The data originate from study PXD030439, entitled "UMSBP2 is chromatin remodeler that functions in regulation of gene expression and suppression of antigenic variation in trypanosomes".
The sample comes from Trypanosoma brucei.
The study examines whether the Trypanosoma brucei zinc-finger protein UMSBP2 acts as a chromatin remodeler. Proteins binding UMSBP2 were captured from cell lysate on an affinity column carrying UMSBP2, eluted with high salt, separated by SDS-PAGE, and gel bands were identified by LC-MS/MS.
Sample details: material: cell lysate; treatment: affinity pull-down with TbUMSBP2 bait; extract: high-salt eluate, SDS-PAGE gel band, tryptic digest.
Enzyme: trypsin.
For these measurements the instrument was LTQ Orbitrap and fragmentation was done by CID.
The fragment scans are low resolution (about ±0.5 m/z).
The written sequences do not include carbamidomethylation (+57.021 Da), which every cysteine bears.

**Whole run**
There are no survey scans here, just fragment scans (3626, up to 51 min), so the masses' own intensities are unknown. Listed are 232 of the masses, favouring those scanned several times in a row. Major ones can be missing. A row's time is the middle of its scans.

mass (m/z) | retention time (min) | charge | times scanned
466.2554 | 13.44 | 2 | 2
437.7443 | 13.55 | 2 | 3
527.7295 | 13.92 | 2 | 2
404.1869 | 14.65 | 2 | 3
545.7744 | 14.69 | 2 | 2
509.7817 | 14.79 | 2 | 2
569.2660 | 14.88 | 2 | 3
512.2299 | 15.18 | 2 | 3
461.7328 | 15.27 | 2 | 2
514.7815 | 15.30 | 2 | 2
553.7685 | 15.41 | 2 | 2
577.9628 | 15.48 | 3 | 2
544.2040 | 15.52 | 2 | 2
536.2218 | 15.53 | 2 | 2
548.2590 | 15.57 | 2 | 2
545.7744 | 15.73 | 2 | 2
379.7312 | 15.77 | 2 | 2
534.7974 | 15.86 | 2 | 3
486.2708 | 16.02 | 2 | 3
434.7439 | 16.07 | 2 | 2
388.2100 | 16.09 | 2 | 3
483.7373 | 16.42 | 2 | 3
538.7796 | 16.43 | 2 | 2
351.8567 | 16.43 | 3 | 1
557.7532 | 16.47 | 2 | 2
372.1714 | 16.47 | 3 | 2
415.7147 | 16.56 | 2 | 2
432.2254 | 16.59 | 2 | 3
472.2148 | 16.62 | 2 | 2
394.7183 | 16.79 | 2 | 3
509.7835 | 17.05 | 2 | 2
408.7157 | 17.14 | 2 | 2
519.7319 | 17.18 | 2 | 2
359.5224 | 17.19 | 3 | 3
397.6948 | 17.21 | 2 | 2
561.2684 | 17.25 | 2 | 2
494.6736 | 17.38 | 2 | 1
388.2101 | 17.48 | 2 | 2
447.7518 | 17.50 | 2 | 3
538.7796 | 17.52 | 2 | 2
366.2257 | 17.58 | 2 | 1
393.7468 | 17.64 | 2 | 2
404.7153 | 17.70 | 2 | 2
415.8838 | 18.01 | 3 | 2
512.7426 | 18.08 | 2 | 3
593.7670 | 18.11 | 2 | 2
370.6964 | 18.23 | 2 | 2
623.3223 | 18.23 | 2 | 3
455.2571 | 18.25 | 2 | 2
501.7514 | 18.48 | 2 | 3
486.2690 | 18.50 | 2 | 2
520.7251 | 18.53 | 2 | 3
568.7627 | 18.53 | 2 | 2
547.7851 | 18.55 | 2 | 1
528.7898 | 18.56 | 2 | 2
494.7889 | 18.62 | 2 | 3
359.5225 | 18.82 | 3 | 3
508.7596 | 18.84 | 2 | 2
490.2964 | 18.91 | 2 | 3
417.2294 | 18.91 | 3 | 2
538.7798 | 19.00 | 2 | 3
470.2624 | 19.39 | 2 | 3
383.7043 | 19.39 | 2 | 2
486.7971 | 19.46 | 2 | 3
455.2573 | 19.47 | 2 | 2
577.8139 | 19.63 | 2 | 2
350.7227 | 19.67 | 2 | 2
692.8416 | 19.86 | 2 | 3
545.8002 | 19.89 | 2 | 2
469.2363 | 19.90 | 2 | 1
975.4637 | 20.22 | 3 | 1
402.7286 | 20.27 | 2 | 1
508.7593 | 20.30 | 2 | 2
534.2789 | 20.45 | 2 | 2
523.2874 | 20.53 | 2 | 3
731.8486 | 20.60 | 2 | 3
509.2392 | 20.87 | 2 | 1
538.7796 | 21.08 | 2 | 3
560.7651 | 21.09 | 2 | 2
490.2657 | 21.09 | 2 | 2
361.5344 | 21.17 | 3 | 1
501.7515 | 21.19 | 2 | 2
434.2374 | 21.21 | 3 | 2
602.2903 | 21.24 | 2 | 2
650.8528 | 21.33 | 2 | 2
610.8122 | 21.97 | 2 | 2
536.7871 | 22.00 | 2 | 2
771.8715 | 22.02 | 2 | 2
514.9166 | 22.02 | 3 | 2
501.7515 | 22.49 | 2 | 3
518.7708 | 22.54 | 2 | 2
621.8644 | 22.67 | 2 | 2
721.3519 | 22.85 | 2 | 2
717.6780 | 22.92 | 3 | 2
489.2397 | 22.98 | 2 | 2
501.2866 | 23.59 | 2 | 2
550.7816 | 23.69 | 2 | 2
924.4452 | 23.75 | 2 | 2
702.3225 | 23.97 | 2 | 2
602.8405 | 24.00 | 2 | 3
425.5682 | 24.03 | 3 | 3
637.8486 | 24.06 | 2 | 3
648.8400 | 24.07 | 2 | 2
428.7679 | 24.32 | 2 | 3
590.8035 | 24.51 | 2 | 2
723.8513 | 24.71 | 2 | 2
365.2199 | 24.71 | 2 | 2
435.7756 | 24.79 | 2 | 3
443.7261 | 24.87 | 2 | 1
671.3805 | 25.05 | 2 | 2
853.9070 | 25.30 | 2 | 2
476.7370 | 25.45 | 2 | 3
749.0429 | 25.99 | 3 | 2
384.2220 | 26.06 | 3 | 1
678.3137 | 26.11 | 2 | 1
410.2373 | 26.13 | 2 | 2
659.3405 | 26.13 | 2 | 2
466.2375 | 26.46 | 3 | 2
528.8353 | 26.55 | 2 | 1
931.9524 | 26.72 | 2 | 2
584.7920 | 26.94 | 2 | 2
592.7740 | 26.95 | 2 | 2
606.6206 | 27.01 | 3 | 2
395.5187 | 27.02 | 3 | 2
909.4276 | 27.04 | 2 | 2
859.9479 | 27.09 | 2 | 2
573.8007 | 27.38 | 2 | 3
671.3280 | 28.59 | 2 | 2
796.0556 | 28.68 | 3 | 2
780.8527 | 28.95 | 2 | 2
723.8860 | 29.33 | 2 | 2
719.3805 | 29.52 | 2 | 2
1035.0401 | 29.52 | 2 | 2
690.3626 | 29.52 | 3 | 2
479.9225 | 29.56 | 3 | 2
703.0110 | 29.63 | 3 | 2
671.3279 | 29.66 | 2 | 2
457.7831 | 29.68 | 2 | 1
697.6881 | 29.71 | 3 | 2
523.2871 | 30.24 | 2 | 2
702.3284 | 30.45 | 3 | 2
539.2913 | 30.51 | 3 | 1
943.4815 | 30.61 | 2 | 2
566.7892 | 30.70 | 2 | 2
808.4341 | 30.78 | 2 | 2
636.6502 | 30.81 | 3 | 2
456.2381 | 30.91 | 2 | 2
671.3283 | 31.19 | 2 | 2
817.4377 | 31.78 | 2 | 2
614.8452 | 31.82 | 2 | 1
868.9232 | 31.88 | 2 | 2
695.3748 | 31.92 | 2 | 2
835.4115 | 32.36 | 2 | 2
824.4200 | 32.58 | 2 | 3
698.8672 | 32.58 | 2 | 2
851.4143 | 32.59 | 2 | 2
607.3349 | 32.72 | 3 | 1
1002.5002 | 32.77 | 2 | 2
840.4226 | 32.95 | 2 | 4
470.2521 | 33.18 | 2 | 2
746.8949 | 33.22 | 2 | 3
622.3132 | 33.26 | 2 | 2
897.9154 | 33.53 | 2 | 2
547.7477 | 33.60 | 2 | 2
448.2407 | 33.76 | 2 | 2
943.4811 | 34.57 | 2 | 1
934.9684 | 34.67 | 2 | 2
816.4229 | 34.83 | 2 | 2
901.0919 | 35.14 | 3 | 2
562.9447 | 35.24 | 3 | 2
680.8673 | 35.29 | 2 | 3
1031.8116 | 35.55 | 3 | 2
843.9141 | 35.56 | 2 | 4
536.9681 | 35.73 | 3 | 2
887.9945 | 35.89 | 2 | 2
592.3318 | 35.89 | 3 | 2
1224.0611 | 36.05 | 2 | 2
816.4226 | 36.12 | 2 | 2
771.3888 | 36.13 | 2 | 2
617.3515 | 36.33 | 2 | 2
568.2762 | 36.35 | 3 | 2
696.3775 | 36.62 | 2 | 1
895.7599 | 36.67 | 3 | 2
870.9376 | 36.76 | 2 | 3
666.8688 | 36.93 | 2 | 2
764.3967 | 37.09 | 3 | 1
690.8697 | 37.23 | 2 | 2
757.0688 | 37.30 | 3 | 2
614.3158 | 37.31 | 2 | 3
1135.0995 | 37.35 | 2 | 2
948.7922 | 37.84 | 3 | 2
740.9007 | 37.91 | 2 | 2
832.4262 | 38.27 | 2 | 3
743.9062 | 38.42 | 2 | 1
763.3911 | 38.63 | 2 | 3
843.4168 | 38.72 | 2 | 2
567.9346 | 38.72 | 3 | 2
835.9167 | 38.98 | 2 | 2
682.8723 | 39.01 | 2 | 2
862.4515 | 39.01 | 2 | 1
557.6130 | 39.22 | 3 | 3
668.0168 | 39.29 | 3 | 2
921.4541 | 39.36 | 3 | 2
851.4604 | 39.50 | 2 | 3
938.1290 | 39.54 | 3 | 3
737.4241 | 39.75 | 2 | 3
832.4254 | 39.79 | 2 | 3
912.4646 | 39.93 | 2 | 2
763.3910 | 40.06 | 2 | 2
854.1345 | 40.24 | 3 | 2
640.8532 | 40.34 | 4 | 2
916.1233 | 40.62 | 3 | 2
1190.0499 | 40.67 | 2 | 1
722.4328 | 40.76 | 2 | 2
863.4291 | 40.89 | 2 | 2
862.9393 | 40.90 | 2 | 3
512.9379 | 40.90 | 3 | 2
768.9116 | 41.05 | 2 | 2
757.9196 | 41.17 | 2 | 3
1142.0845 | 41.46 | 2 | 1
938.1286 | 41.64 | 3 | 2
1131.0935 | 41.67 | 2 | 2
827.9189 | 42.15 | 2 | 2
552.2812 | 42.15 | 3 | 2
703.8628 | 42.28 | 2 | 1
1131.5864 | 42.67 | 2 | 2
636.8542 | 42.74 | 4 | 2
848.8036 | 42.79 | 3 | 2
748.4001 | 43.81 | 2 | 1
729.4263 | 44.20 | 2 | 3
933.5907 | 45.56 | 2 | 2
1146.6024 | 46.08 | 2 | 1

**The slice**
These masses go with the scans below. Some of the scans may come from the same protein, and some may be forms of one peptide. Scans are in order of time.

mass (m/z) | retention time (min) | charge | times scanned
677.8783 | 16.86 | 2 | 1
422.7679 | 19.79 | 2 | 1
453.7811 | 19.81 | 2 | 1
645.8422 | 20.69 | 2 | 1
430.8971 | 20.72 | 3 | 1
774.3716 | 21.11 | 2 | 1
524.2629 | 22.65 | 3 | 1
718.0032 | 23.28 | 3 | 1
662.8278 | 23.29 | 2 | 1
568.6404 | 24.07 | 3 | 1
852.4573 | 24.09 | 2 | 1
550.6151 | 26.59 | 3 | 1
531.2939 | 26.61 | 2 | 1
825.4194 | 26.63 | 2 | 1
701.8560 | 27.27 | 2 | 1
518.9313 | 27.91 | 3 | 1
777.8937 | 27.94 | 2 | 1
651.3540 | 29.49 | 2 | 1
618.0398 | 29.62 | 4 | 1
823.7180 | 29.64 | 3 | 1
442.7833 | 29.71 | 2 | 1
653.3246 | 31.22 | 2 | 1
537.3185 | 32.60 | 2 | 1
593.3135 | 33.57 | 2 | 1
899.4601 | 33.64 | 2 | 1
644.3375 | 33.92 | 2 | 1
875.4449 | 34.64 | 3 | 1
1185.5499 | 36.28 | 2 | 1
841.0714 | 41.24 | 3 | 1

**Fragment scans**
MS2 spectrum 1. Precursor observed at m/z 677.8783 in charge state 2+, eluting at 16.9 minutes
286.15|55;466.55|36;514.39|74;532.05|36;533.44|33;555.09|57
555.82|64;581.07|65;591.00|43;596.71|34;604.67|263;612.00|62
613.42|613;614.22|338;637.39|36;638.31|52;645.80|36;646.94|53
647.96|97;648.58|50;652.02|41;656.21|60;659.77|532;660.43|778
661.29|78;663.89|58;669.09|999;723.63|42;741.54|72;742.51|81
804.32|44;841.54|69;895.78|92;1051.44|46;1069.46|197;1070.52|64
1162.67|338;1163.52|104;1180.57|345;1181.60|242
Rank 1: ERVEVKPQVDR (99%)
From: Adenosylhomocysteinase (Tb11.01.1350, Q383X0)
Peak identities: 286.15 is b2, 514.39 is b4, 604.67 is y10-H2O++, 613.42 is b5, 669.09 is prec-H2O++, 723.63 is b6-H2O, 741.54 is b6, 742.51 is y6, 841.54 is y7, 1069.46 is y9, 1070.52 is y9 isotope, 1162.67 is b10-H2O, 1163.52 is b10-H2O isotope, 1180.57 is b10, 1181.60 is b10 isotope

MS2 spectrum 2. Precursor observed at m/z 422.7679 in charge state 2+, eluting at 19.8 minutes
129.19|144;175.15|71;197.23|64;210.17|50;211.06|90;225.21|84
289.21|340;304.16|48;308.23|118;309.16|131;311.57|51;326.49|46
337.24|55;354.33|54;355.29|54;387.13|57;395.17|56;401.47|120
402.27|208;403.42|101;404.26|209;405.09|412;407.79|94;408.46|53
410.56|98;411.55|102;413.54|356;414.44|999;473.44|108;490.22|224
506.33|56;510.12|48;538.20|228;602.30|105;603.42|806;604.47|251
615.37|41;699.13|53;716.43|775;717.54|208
Rank 1: KLLSVER (99%)
From: Importin subunit alpha (Tb06.5F5.40, Q583S0)
Peak identities: 175.15 is y1, 225.21 is b2-NH3, 304.16 is y2, 337.24 is b3-H2O, 355.29 is b3, 413.54 is prec-H2O++, 490.22 is y4, 603.42 is y5, 604.47 is y5 isotope, 716.43 is y6, 717.54 is y6 isotope

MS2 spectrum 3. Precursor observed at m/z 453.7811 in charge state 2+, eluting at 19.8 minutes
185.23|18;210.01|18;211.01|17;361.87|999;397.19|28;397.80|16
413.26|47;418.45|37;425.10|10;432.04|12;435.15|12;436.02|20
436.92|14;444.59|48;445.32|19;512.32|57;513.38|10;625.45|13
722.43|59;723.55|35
Rank 1: LAPLVTHR (99%)
From: Importin subunit alpha (Tb06.5F5.40, Q583S0)
Peak identities: 361.87 is y6++, 397.19 is y7++, 413.26 is y3, 512.32 is y4, 513.38 is y4 isotope, 722.43 is y6, 723.55 is y6 isotope

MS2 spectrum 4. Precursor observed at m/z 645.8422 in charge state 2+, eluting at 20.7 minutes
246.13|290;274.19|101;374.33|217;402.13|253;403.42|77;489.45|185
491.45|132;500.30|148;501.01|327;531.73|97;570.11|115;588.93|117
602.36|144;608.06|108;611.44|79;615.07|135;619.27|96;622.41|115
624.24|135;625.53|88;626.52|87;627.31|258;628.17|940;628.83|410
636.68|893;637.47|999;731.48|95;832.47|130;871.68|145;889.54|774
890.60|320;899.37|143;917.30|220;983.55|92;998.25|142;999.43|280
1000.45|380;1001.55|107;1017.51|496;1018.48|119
Rank 1: CLQGTELDVKK (99%)
From: Importin subunit alpha (Tb06.5F5.40, Q583S0)
Peak identities: 246.13 is a2, 274.19 is b2, 374.33 is y3, 402.13 is b3, 602.36 is y5, 636.68 is prec-H2O++, 731.48 is y6, 832.47 is y7, 889.54 is y8, 890.60 is y8 isotope, 899.37 is b8-H2O, 917.30 is b8, 999.43 is b9-NH3, 1017.51 is y9, 1018.48 is y9 isotope

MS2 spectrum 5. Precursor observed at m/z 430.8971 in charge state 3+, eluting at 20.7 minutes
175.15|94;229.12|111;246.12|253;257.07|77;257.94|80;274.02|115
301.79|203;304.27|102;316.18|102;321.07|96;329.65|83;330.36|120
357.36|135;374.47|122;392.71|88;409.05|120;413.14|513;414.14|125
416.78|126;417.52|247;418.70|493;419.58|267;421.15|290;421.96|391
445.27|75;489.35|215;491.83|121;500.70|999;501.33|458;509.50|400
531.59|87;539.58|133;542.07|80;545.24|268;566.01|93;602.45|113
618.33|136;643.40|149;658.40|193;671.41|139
Same neutral mass as scan 4, at another charge and at about the same time. Shared peaks include scan 4's b2, y3 and y5.
Rank 1: CLQGTELDVKK (99%)
From: Importin subunit alpha (Tb06.5F5.40, Q583S0)
Peak identities: 246.12 is a2, 274.02 is b2, 301.79 is y5++, 374.47 is y3, 416.78 is y7++, 445.27 is y8++, 489.35 is y4, 509.50 is y9++, 566.01 is y10++, 602.45 is y5

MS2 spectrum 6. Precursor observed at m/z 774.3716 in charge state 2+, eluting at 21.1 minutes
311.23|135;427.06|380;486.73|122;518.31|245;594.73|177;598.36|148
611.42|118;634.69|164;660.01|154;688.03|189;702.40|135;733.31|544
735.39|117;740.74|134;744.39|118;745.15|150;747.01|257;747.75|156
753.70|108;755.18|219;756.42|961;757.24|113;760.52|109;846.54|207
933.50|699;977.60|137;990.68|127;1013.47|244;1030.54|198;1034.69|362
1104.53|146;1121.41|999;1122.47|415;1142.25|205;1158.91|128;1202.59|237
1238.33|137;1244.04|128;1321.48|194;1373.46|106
Rank 1: ANAAVSTSNDVEDVR (90%)
From: SAM domain-containing protein (Tb03.27C5.750, Q57ZJ9)
Peak identities: 311.23 is b4-NH3, 427.06 is b5, 518.31 is y4, 598.36 is b7-NH3, 702.40 is b8, 846.54 is y7, 933.50 is y8, 1013.47 is b11-NH3, 1030.54 is b11, 1034.69 is y9, 1104.53 is y10-NH3, 1121.41 is y10, 1122.47 is y10 isotope, 1202.59 is y11-H2O, 1373.46 is b14

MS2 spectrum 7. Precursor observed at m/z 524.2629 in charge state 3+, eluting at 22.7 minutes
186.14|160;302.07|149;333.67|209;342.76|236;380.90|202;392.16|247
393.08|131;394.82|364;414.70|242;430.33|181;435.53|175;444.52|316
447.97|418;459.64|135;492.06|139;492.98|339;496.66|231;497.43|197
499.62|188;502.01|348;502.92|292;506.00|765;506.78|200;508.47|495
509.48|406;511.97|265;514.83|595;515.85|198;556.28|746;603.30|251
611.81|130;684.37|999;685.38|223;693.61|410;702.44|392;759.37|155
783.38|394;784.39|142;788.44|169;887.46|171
Rank 1: GKYPNEVVQYM[Oxidation]AR (99%)
From: Pyruvate kinase 1 (PYK1, P30615) (or a close relative)
Peak identities: 186.14 is b2, 342.76 is y5++, 392.16 is y6++, 394.82 is b7++, 444.52 is b8++, 508.47 is b9++, 556.28 is y4, 611.81 is y10++, 684.37 is y5, 685.38 is y5 isotope, 693.61 is y11++, 783.38 is y6, 784.39 is y6 isotope, 788.44 is b7, 887.46 is b8

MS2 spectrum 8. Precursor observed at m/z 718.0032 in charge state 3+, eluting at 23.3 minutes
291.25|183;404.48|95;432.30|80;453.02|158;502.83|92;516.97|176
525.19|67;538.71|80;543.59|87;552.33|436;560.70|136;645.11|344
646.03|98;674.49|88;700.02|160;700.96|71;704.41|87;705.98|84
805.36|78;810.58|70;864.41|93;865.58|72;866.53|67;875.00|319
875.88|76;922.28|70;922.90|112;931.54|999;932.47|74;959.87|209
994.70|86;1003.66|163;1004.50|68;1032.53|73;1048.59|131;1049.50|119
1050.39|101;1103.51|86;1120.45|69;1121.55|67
Rank 1: unknown

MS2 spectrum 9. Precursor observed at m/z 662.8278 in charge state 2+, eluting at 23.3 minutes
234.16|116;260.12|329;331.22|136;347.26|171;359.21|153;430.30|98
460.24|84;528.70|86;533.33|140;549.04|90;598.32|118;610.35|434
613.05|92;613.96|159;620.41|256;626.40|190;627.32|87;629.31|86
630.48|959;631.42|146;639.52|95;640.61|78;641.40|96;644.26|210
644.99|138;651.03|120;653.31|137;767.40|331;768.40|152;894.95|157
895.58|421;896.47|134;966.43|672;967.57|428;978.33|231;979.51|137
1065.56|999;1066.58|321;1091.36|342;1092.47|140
Rank 1: VCVAQM[Oxidation]CIISK (99%)
From: Pyruvate kinase 1 (PYK1, P30615) (or a close relative)
Peak identities: 234.16 is y2, 260.12 is b2, 331.22 is a3, 347.26 is y3, 359.21 is b3, 430.30 is b4, 460.24 is y4, 533.33 is y9++, 620.41 is y5, 767.40 is y6, 768.40 is y6 isotope, 895.58 is y7, 896.47 is y7 isotope, 966.43 is y8, 967.57 is y8 isotope, 978.33 is b8, 979.51 is b8 isotope, 1065.56 is y9, 1066.58 is y9 isotope

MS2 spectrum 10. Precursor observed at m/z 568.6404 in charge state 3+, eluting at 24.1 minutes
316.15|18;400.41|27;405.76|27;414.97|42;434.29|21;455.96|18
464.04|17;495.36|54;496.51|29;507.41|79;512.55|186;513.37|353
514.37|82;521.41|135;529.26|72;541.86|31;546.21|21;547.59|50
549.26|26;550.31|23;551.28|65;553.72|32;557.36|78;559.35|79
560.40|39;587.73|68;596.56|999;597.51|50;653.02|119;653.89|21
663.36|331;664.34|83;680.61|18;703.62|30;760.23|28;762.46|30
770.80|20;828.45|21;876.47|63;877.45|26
Rank 1: GKLTIPAM[Oxidation]NVNDSVTK (99%)
From: Adenosylhomocysteinase (Tb11.01.1350, Q383X0)
Peak identities: 400.41 is b4, 414.97 is b8++, 434.29 is y4, 495.36 is b5-H2O, 512.55 is y9++ or b10-H2O++, 513.37 is b5, 514.37 is b5 isotope, 521.41 is b10++, 549.26 is y5, 596.56 is y11++, 653.02 is y12++, 663.36 is y6, 664.34 is y6 isotope, 703.62 is y13++, 762.46 is y7, 828.45 is b8, 876.47 is y8, 877.45 is y8 isotope

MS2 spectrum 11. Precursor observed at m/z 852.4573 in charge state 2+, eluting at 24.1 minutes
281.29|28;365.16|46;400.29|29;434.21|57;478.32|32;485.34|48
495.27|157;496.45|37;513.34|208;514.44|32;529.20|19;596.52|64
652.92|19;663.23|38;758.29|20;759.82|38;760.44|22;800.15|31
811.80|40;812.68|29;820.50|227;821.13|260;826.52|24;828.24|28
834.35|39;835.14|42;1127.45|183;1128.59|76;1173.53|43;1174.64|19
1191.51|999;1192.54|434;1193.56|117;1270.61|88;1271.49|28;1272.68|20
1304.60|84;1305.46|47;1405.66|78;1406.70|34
The same neutral mass as scan 10, at another charge and at about the same time. The peaks in common include scan 10's b4, b5, y4, y6 and y11++.
Rank 1: GKLTIPAM[Oxidation]NVNDSVTK (90%)
From: Adenosylhomocysteinase (Tb11.01.1350, Q383X0)
Peak identities: 281.29 is b3-H2O, 400.29 is b4, 434.21 is y4, 485.34 is a5, 495.27 is b5-H2O, 496.45 is b5-H2O isotope, 513.34 is b5, 514.44 is b5 isotope, 596.52 is y11++, 663.23 is y6, 759.82 is y14++, 1173.53 is y11-H2O, 1191.51 is y11, 1192.54 is y11 isotope, 1270.61 is b12, 1271.49 is b12 isotope, 1304.60 is y12, 1305.46 is y12 isotope, 1405.66 is y13, 1406.70 is y13 isotope

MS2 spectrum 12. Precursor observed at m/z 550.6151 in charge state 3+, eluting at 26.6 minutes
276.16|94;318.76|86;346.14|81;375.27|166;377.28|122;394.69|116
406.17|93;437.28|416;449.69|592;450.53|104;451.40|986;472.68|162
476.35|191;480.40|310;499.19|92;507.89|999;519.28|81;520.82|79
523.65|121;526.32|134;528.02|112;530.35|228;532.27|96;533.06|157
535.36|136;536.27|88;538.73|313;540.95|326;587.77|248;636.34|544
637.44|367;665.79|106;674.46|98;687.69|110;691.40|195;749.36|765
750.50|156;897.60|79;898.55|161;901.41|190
Rank 1: YRPNCPIICVTTR (99%)
From: Pyruvate kinase 1 (PYK1, P30615) (or a close relative)
Peak identities: 276.16 is y2, 318.76 is y5++, 346.14 is b5++, 375.27 is y6++, 377.28 is y3, 394.69 is b6++, 451.40 is b7++, 476.35 is y4, 480.40 is y8++, 507.89 is b8++, 587.77 is b9++, 636.34 is y5, 665.79 is y11++, 691.40 is b5, 749.36 is y6, 750.50 is y6 isotope, 901.41 is b7

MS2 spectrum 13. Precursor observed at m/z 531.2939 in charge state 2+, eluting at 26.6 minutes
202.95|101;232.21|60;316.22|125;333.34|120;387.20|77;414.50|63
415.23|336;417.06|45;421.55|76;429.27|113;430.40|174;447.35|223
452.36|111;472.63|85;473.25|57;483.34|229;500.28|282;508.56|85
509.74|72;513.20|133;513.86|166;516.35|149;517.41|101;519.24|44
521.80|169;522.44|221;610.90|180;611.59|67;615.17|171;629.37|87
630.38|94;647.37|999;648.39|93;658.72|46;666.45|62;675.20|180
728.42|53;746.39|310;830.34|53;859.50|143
Rank 1: AMLVLSNTGR (99%)
From: Pyruvate kinase 1 (PYK1, P30615) (or a close relative)
Peak identities: 202.95 is b2, 232.21 is y2, 316.22 is b3, 333.34 is y3, 387.20 is a4, 415.23 is b4, 429.27 is y4-H2O, 447.35 is y4, 516.35 is y5-H2O, 522.44 is prec-H2O++, 615.17 is b6, 629.37 is y6-H2O, 630.38 is y6-NH3, 647.37 is y6, 648.39 is y6 isotope, 728.42 is y7-H2O, 746.39 is y7, 830.34 is b8, 859.50 is y8

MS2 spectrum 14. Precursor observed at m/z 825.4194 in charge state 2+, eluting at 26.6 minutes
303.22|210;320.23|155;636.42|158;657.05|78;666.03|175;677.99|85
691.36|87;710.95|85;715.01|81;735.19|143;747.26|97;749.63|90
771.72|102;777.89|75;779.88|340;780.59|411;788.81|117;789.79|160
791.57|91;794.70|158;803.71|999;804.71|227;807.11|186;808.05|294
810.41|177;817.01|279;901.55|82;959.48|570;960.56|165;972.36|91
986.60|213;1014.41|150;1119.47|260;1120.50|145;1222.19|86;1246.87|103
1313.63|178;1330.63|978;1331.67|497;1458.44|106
The same neutral mass as scan 12, at another charge and at about the same time. The peaks in common include scan 12's b5, b7, y5 and y11++.
Rank 1: YRPNCPIICVTTR (99%)
From: Pyruvate kinase 1 (PYK1, P30615) (or a close relative)
Peak identities: 303.22 is b2-NH3, 320.23 is b2, 636.42 is y5, 657.05 is y11-H2O++, 666.03 is y11++, 691.36 is b5, 901.55 is b7, 959.48 is y8, 960.56 is y8 isotope, 1014.41 is b8, 1119.47 is y9, 1120.50 is y9 isotope, 1313.63 is y11-NH3, 1330.63 is y11, 1331.67 is y11 isotope

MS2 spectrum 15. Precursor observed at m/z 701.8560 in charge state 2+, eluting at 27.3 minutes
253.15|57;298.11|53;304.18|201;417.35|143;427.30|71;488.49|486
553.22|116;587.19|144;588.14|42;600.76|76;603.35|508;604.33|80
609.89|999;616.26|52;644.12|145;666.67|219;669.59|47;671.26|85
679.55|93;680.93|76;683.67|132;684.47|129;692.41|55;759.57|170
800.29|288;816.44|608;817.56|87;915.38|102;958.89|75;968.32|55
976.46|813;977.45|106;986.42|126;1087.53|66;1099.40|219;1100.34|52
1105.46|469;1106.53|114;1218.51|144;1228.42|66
Rank 1: AIIECGGVDAIER (99%)
From: Importin subunit alpha (Tb06.5F5.40, Q583S0)
Peak identities: 298.11 is b3, 304.18 is y2, 417.35 is y3, 427.30 is b4, 488.49 is y4, 553.22 is y10++, 587.19 is b5, 588.14 is b5 isotope, 600.76 is y11-H2O++, 603.35 is y5, 604.33 is y5 isotope, 609.89 is y11++, 616.26 is a6, 644.12 is b6, 666.67 is y12++, 759.57 is y7, 800.29 is b8, 816.44 is y8, 817.56 is y8 isotope, 915.38 is b9, 968.32 is b10-H2O, 976.46 is y9, 977.45 is y9 isotope, 986.42 is b10, 1087.53 is y10-H2O, 1099.40 is b11, 1100.34 is b11 isotope, 1105.46 is y10, 1106.53 is y10 isotope, 1218.51 is y11, 1228.42 is b12

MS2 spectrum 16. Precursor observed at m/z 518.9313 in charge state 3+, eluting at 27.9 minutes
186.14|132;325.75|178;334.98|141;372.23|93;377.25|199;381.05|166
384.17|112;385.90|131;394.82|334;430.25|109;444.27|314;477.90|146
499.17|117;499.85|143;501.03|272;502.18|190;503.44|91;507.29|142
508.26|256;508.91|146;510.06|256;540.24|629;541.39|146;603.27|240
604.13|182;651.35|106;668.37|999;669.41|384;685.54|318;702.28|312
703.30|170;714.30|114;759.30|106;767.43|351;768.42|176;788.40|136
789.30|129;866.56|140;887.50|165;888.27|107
Compared with scan 7, this peptide measures about 15.99 Da lighter. The peaks in common include scan 7's b2, b7, b7++, b8, b8++ and b9++. Moved by the same mass, divided by the ion's charge: scan 7's y4 to 540.24, y5 to 668.37, y6 to 767.43, y6++ to 384.17, y11++ to 685.54.
Rank 1: GKYPNEVVQYMAR (99%)
From: Pyruvate kinase 1 (PYK1, P30615) (or a close relative)
Peak identities: 186.14 is b2, 377.25 is y3, 384.17 is y6++, 385.90 is b7-H2O++, 394.82 is b7++, 444.27 is b8++, 508.26 is b9++, 540.24 is y4, 541.39 is y4 isotope, 651.35 is y5-NH3, 668.37 is y5, 669.41 is y5 isotope, 685.54 is y11++, 767.43 is y6, 768.42 is y6 isotope, 788.40 is b7, 866.56 is y7, 887.50 is b8

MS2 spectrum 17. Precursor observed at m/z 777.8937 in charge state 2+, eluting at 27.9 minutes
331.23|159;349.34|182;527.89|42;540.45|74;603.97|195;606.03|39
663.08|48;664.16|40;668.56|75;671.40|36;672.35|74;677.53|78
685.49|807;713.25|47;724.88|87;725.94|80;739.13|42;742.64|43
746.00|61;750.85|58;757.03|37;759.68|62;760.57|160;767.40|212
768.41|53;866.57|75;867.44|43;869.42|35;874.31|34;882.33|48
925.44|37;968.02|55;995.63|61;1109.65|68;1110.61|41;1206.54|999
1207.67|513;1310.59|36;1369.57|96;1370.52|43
Same neutral mass as scan 16, in a different charge state and at about the same time. The peaks in common include that scan's y4, y5, y6, y7 and y11++.
Rank 1: GKYPNEVVQYMAR (99%)
From: Pyruvate kinase 1 (PYK1, P30615) (or a close relative)
Peak identities: 331.23 is b3-H2O, 349.34 is b3, 540.45 is y4, 603.97 is y10++, 668.56 is y5, 671.40 is b6-H2O, 672.35 is b6-NH3, 685.49 is y11++, 760.57 is a7, 767.40 is y6, 768.41 is y6 isotope, 866.57 is y7, 867.44 is y7 isotope, 869.42 is b8-H2O, 995.63 is y8, 1109.65 is y9, 1110.61 is y9 isotope, 1206.54 is y10, 1207.67 is y10 isotope, 1369.57 is y11, 1370.52 is y11 isotope

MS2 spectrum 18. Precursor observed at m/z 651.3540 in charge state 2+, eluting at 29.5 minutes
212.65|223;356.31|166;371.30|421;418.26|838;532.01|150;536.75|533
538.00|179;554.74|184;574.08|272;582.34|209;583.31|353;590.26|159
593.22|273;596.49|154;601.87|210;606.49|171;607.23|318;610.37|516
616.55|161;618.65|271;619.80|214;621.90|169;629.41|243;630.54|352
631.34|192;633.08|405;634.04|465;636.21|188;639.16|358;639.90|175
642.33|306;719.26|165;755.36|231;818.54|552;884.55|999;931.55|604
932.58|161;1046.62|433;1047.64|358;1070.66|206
Rank 1: VRDISLAEWGR (99%)
From: Adenosylhomocysteinase (Tb11.01.1350, Q383X0)
Peak identities: 371.30 is b3, 418.26 is y3, 601.87 is y10++, 642.33 is prec-H2O++, 818.54 is y7, 884.55 is b8, 931.55 is y8, 932.58 is y8 isotope, 1046.62 is y9, 1047.64 is y9 isotope, 1070.66 is b9

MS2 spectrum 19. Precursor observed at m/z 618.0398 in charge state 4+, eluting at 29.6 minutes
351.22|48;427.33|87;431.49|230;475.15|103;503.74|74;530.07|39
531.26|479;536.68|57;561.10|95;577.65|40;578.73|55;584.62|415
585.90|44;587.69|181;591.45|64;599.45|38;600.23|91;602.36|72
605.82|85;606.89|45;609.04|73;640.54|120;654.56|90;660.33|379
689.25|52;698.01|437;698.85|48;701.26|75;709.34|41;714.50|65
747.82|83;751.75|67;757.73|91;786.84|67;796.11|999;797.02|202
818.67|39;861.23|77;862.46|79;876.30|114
Rank 1: QAEYINCPVDGPFKPDHYRY (90%)
From: Adenosylhomocysteinase (Tb11.01.1350, Q383X0)
Peak identities: 427.33 is y10+++, 475.15 is b4-NH3, 531.26 is y13+++, 584.62 is y14+++, 640.54 is y10++, 660.33 is y16+++, 698.01 is y11++, 701.26 is b6-H2O, 747.82 is y12++, 796.11 is y13++, 876.30 is y14++

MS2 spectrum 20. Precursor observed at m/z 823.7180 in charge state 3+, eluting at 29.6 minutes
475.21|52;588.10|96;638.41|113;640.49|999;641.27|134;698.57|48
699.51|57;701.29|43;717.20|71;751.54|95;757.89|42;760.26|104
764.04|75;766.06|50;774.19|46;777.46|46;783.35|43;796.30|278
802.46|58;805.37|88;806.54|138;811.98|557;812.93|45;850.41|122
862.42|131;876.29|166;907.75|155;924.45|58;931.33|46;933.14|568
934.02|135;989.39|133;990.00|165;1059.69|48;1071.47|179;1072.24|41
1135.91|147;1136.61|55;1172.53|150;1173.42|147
The same neutral mass as scan 19, at another charge and at about the same time. Recurring here: scan 19's y10++, y13++ and y14++.
Rank 1: QAEYINCPVDGPFKPDHYRY (90%)
From: Adenosylhomocysteinase (Tb11.01.1350, Q383X0)
Peak identities: 475.21 is b4-NH3, 638.41 is y4, 640.49 is y10++, 701.29 is b6-H2O, 796.30 is y13++, 850.41 is y6, 862.42 is b7-NH3, 876.29 is y14++, 933.14 is y15++, 989.39 is y16++, 1071.47 is y17++, 1135.91 is y18++ or b19-H2O++, 1172.53 is b10-H2O

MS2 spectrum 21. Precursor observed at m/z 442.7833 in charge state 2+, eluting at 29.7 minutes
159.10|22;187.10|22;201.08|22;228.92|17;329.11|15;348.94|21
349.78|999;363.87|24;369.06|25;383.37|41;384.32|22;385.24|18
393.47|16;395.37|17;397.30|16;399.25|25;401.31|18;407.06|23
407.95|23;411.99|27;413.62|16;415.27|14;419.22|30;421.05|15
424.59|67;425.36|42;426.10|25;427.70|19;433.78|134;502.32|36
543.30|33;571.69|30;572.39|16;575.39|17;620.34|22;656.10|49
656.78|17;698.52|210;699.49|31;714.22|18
Rank 1: VSPVTLLR (65%)
From: Uncharacterized protein (Tb10.389.1230, Q388Z6), if the peptide is right
Peak identities: 159.10 is a2, 187.10 is b2, 349.78 is y6++, 433.78 is prec-H2O++, 502.32 is y4, 698.52 is y6, 699.49 is y6 isotope

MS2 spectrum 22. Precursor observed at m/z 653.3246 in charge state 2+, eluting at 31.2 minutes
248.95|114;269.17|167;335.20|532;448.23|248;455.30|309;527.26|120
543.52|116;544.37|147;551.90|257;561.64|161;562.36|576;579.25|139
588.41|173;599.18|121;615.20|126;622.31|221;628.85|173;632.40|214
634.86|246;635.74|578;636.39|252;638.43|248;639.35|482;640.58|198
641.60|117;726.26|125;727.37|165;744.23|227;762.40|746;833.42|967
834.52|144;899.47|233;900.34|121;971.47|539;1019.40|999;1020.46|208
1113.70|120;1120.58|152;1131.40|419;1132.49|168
Rank 1: NATWAISNLCR (99%)
From: Importin subunit alpha (Tb06.5F5.40, Q583S0)
Peak identities: 269.17 is b3-H2O, 335.20 is y2, 448.23 is y3, 455.30 is b4-H2O, 527.26 is b5-NH3, 544.37 is b5 or y4-H2O, 562.36 is y4, 639.35 is b6-H2O, 726.26 is b7-H2O, 727.37 is b7-NH3, 744.23 is b7, 762.40 is y6, 833.42 is y7, 834.52 is y7 isotope, 971.47 is b9, 1019.40 is y8, 1020.46 is y8 isotope, 1120.58 is y9, 1131.40 is b10, 1132.49 is b10 isotope

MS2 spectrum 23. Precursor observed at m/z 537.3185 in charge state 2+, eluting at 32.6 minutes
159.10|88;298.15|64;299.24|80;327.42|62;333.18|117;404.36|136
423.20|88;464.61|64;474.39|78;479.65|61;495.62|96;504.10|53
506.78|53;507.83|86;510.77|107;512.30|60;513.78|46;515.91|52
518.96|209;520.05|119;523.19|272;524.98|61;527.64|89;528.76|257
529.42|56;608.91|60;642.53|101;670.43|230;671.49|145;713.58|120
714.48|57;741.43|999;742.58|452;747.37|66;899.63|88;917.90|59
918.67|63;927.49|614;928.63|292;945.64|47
Rank 1: RGIPVFAWK (99%)
From: Adenosylhomocysteinase (Tb11.01.1350, Q383X0)
Peak identities: 159.10 is Imm-W, 299.24 is a3, 333.18 is y2, 404.36 is y3, 523.19 is b5, 670.43 is b6, 741.43 is b7, 742.58 is b7 isotope, 747.37 is y6, 927.49 is b8, 928.63 is b8 isotope

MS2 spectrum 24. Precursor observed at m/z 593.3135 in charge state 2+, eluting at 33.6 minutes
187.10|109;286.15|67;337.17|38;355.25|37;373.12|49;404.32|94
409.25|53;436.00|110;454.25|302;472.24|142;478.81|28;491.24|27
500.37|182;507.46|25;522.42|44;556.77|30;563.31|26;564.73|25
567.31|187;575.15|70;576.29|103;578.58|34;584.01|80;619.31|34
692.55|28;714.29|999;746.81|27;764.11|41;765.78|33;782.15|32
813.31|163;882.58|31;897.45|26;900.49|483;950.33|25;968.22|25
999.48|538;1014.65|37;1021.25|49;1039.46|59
Rank 1: SVVSVFYDAAK (99%)
From: Pyruvate kinase 1 (PYK1, P30615) (or a close relative)
Peak identities: 187.10 is b2, 286.15 is b3, 355.25 is b4-H2O, 373.12 is b4, 404.32 is y4, 454.25 is b5-H2O, 472.24 is b5, 491.24 is y9-H2O++, 500.37 is y9++, 567.31 is y5, 619.31 is b6, 714.29 is y6, 813.31 is y7, 897.45 is b8, 900.49 is y8, 999.48 is y9, 1039.46 is b10

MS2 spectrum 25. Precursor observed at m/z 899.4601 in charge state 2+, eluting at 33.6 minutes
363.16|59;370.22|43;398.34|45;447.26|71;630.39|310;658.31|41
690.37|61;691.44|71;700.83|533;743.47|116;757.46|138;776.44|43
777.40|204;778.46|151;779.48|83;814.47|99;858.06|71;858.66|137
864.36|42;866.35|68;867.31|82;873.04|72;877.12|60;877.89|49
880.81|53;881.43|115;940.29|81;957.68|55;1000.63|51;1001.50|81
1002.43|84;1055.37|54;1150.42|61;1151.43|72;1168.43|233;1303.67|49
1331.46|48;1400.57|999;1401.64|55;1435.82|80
Rank 1: GINLPGCEVDLPAVSEK (99%)
From: Pyruvate kinase 1 (PYK1, P30615) (or a close relative)
Peak identities: 363.16 is y3, 370.22 is a4, 398.34 is b4, 630.39 is y6, 700.83 is y13++, 743.47 is y7, 757.46 is y14++, 814.47 is y15++, 858.66 is y8, 940.29 is b9, 957.68 is y9, 1055.37 is b10, 1150.42 is b11-H2O, 1151.43 is b11-NH3, 1168.43 is b11, 1303.67 is y12, 1400.57 is y13, 1401.64 is y13 isotope, 1435.82 is b14

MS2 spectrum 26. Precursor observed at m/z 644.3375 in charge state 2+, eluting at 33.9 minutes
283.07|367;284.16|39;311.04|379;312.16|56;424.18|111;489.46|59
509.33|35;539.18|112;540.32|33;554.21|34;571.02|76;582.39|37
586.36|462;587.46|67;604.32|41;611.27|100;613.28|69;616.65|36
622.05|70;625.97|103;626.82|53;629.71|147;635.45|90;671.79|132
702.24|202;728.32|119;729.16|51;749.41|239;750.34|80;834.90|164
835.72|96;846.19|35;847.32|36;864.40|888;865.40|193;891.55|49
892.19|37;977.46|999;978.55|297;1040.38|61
Rank 1: FYIDYPQLTK (99%)
From: Pyruvate kinase 2 (PYK2, P30616)
Peak identities: 283.07 is a2, 311.04 is b2, 424.18 is b3, 539.18 is b4, 540.32 is b4 isotope, 586.36 is y5, 587.46 is y5 isotope, 635.45 is prec-H2O++, 702.24 is b5, 749.41 is y6, 750.34 is y6 isotope, 847.32 is y7-NH3, 864.40 is y7, 865.40 is y7 isotope, 977.46 is y8, 978.55 is y8 isotope, 1040.38 is b8

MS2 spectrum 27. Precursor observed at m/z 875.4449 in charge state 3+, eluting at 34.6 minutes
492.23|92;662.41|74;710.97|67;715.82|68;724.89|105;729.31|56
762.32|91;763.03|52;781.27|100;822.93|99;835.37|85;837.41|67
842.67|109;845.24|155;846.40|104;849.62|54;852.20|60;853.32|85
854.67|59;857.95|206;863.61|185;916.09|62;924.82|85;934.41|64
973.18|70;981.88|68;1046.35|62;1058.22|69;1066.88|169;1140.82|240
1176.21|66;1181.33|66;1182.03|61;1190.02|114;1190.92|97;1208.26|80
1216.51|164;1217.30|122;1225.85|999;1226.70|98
Rank 1: IENHQGVQNIDSIIEASNGIM[Oxidation]VAR (90%)
From: Pyruvate kinase 1 (PYK1, P30615) (or a close relative)
Peak identities: 492.23 is y4, 724.89 is b13++, 781.27 is b14++, 863.61 is y8, 924.82 is b17++, 934.41 is y9, 973.18 is b18-H2O++, 981.88 is b18++, 1066.88 is b20++, 1140.82 is b21++, 1181.33 is b22-H2O++, 1190.02 is b22++, 1225.85 is b23++

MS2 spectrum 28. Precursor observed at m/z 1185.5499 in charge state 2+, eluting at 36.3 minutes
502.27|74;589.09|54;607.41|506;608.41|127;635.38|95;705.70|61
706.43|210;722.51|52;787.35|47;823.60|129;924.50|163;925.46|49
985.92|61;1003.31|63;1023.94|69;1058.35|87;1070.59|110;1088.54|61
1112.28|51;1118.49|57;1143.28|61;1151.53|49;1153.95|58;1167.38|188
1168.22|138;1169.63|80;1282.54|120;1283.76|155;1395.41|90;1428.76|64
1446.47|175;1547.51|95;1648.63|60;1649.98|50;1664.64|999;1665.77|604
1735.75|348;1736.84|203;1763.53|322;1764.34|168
Rank 1: DGEVSFAPGDIVCVTTDPAYEK (90%)
From: Pyruvate kinase 1 (PYK1, P30615)
Peak identities: 589.09 is y5-H2O, 607.41 is y5, 608.41 is y5 isotope, 635.38 is b6, 706.43 is b7, 722.51 is y6, 924.50 is y8, 925.46 is y8 isotope, 985.92 is y18++, 1070.59 is b11-H2O, 1088.54 is b11, 1169.63 is b12-H2O, 1282.54 is y11, 1395.41 is y12, 1428.76 is b14-H2O, 1446.47 is b14, 1547.51 is b15, 1648.63 is b16, 1664.64 is y15, 1665.77 is y15 isotope, 1735.75 is y16, 1736.84 is y16 isotope, 1763.53 is b17, 1764.34 is b17 isotope

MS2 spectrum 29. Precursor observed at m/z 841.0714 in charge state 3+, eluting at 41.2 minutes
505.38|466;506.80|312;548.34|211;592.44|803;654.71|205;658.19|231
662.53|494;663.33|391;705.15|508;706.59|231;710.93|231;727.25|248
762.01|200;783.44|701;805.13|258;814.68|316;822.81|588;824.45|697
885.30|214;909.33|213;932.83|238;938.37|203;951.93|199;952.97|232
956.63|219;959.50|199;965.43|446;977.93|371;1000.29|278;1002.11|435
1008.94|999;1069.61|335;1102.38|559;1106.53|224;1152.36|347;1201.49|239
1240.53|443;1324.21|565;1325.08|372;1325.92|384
Rank 1: AEVSDVANAVLNGADCVMLSGETAK (90%)
From: Pyruvate kinase 1 (PYK1, P30615) (or a close relative)
Peak identities: 505.38 is y5, 548.34 is y10++, 592.44 is y6 or b12++, 705.15 is b15-H2O++ or y7, 727.25 is y14++, 783.44 is y15++, 909.33 is b18++, 938.37 is b10-H2O, 951.93 is y19-H2O++, 956.63 is b10 or b19-H2O++, 965.43 is b19++, 1000.29 is b20-H2O++, 1008.94 is b20++, 1069.61 is b11, 1102.38 is b22++, 1240.53 is b13

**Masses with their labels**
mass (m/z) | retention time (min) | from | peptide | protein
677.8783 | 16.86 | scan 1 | ERVEVKPQVDR | Adenosylhomocysteinase (Q383X0)
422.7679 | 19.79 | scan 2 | KLLSVER | Tb06.5F5.40
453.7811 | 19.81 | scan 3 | LAPLVTHR | Tb06.5F5.40
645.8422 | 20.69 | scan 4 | CLQGTELDVKK | Tb06.5F5.40
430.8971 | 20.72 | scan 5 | CLQGTELDVKK | Tb06.5F5.40
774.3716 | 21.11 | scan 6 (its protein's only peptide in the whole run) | ANAAVSTSNDVEDVR | Tb03.27C5.750 (rests on one peptide)
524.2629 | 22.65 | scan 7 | GKYPNEVVQYM[Oxidation]AR | PYK1 (or a close relative)
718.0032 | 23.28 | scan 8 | unknown | -
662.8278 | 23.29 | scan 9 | VCVAQM[Oxidation]CIISK | PYK1 (or a close relative)
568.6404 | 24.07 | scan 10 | GKLTIPAM[Oxidation]NVNDSVTK | Adenosylhomocysteinase (Q383X0)
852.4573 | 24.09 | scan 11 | GKLTIPAM[Oxidation]NVNDSVTK | Adenosylhomocysteinase (Q383X0)
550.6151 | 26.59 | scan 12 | YRPNCPIICVTTR | PYK1 (or a close relative)
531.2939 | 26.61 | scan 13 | AMLVLSNTGR | PYK1 (or a close relative)
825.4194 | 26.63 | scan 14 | YRPNCPIICVTTR | PYK1 (or a close relative)
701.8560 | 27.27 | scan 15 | AIIECGGVDAIER | Tb06.5F5.40
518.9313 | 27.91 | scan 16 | GKYPNEVVQYMAR | PYK1 (or a close relative)
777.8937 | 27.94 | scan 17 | GKYPNEVVQYMAR | PYK1 (or a close relative)
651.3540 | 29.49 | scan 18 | VRDISLAEWGR | Adenosylhomocysteinase (Q383X0)
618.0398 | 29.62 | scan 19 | QAEYINCPVDGPFKPDHYRY | Adenosylhomocysteinase (Q383X0)
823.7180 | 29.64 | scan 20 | QAEYINCPVDGPFKPDHYRY | Adenosylhomocysteinase (Q383X0)
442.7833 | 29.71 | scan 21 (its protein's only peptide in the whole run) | VSPVTLLR (uncertain) | Uncharacterized protein (Q388Z6), if the peptide is right (rests on one peptide)
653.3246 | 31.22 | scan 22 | NATWAISNLCR | Tb06.5F5.40
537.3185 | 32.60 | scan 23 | RGIPVFAWK | Adenosylhomocysteinase (Q383X0)
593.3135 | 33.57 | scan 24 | SVVSVFYDAAK | PYK1 (or a close relative)
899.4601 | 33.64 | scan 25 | GINLPGCEVDLPAVSEK | PYK1 (or a close relative)
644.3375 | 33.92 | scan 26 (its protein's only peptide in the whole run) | FYIDYPQLTK | PYK2 (rests on one peptide)
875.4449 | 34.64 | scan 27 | IENHQGVQNIDSIIEASNGIM[Oxidation]VAR | PYK1 (or a close relative)
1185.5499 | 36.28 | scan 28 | DGEVSFAPGDIVCVTTDPAYEK | PYK1
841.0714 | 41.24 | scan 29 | AEVSDVANAVLNGADCVMLSGETAK | PYK1 (or a close relative)

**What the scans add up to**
- Scans 1, 10, 11, 18, 19, 20 and 23: 5 peptides of Adenosylhomocysteinase (Tb11.01.1350, Q383X0). These scans cover residues 6-16, 92-100, 170-185, 316-326 and 418-437 of its 437 residues.
- Scans 2, 3, 4, 5, 15 and 22: 5 peptides of Importin subunit alpha (Tb06.5F5.40, Q583S0). These scans cover residues 107-113, 230-240, 341-348, 386-396 and 469-481 of its 533 residues.
- Scans 7, 9, 12, 13, 14, 16, 17, 24, 25, 27, 28 and 29: 9 peptides of Pyruvate kinase 1 (PYK1, P30615). These scans cover residues 97-118, 177-193, 240-263, 275-285, 312-349, 396-405, 413-425 and 437-447 of its 499 residues. 8 of the peptides could also come from a close relative.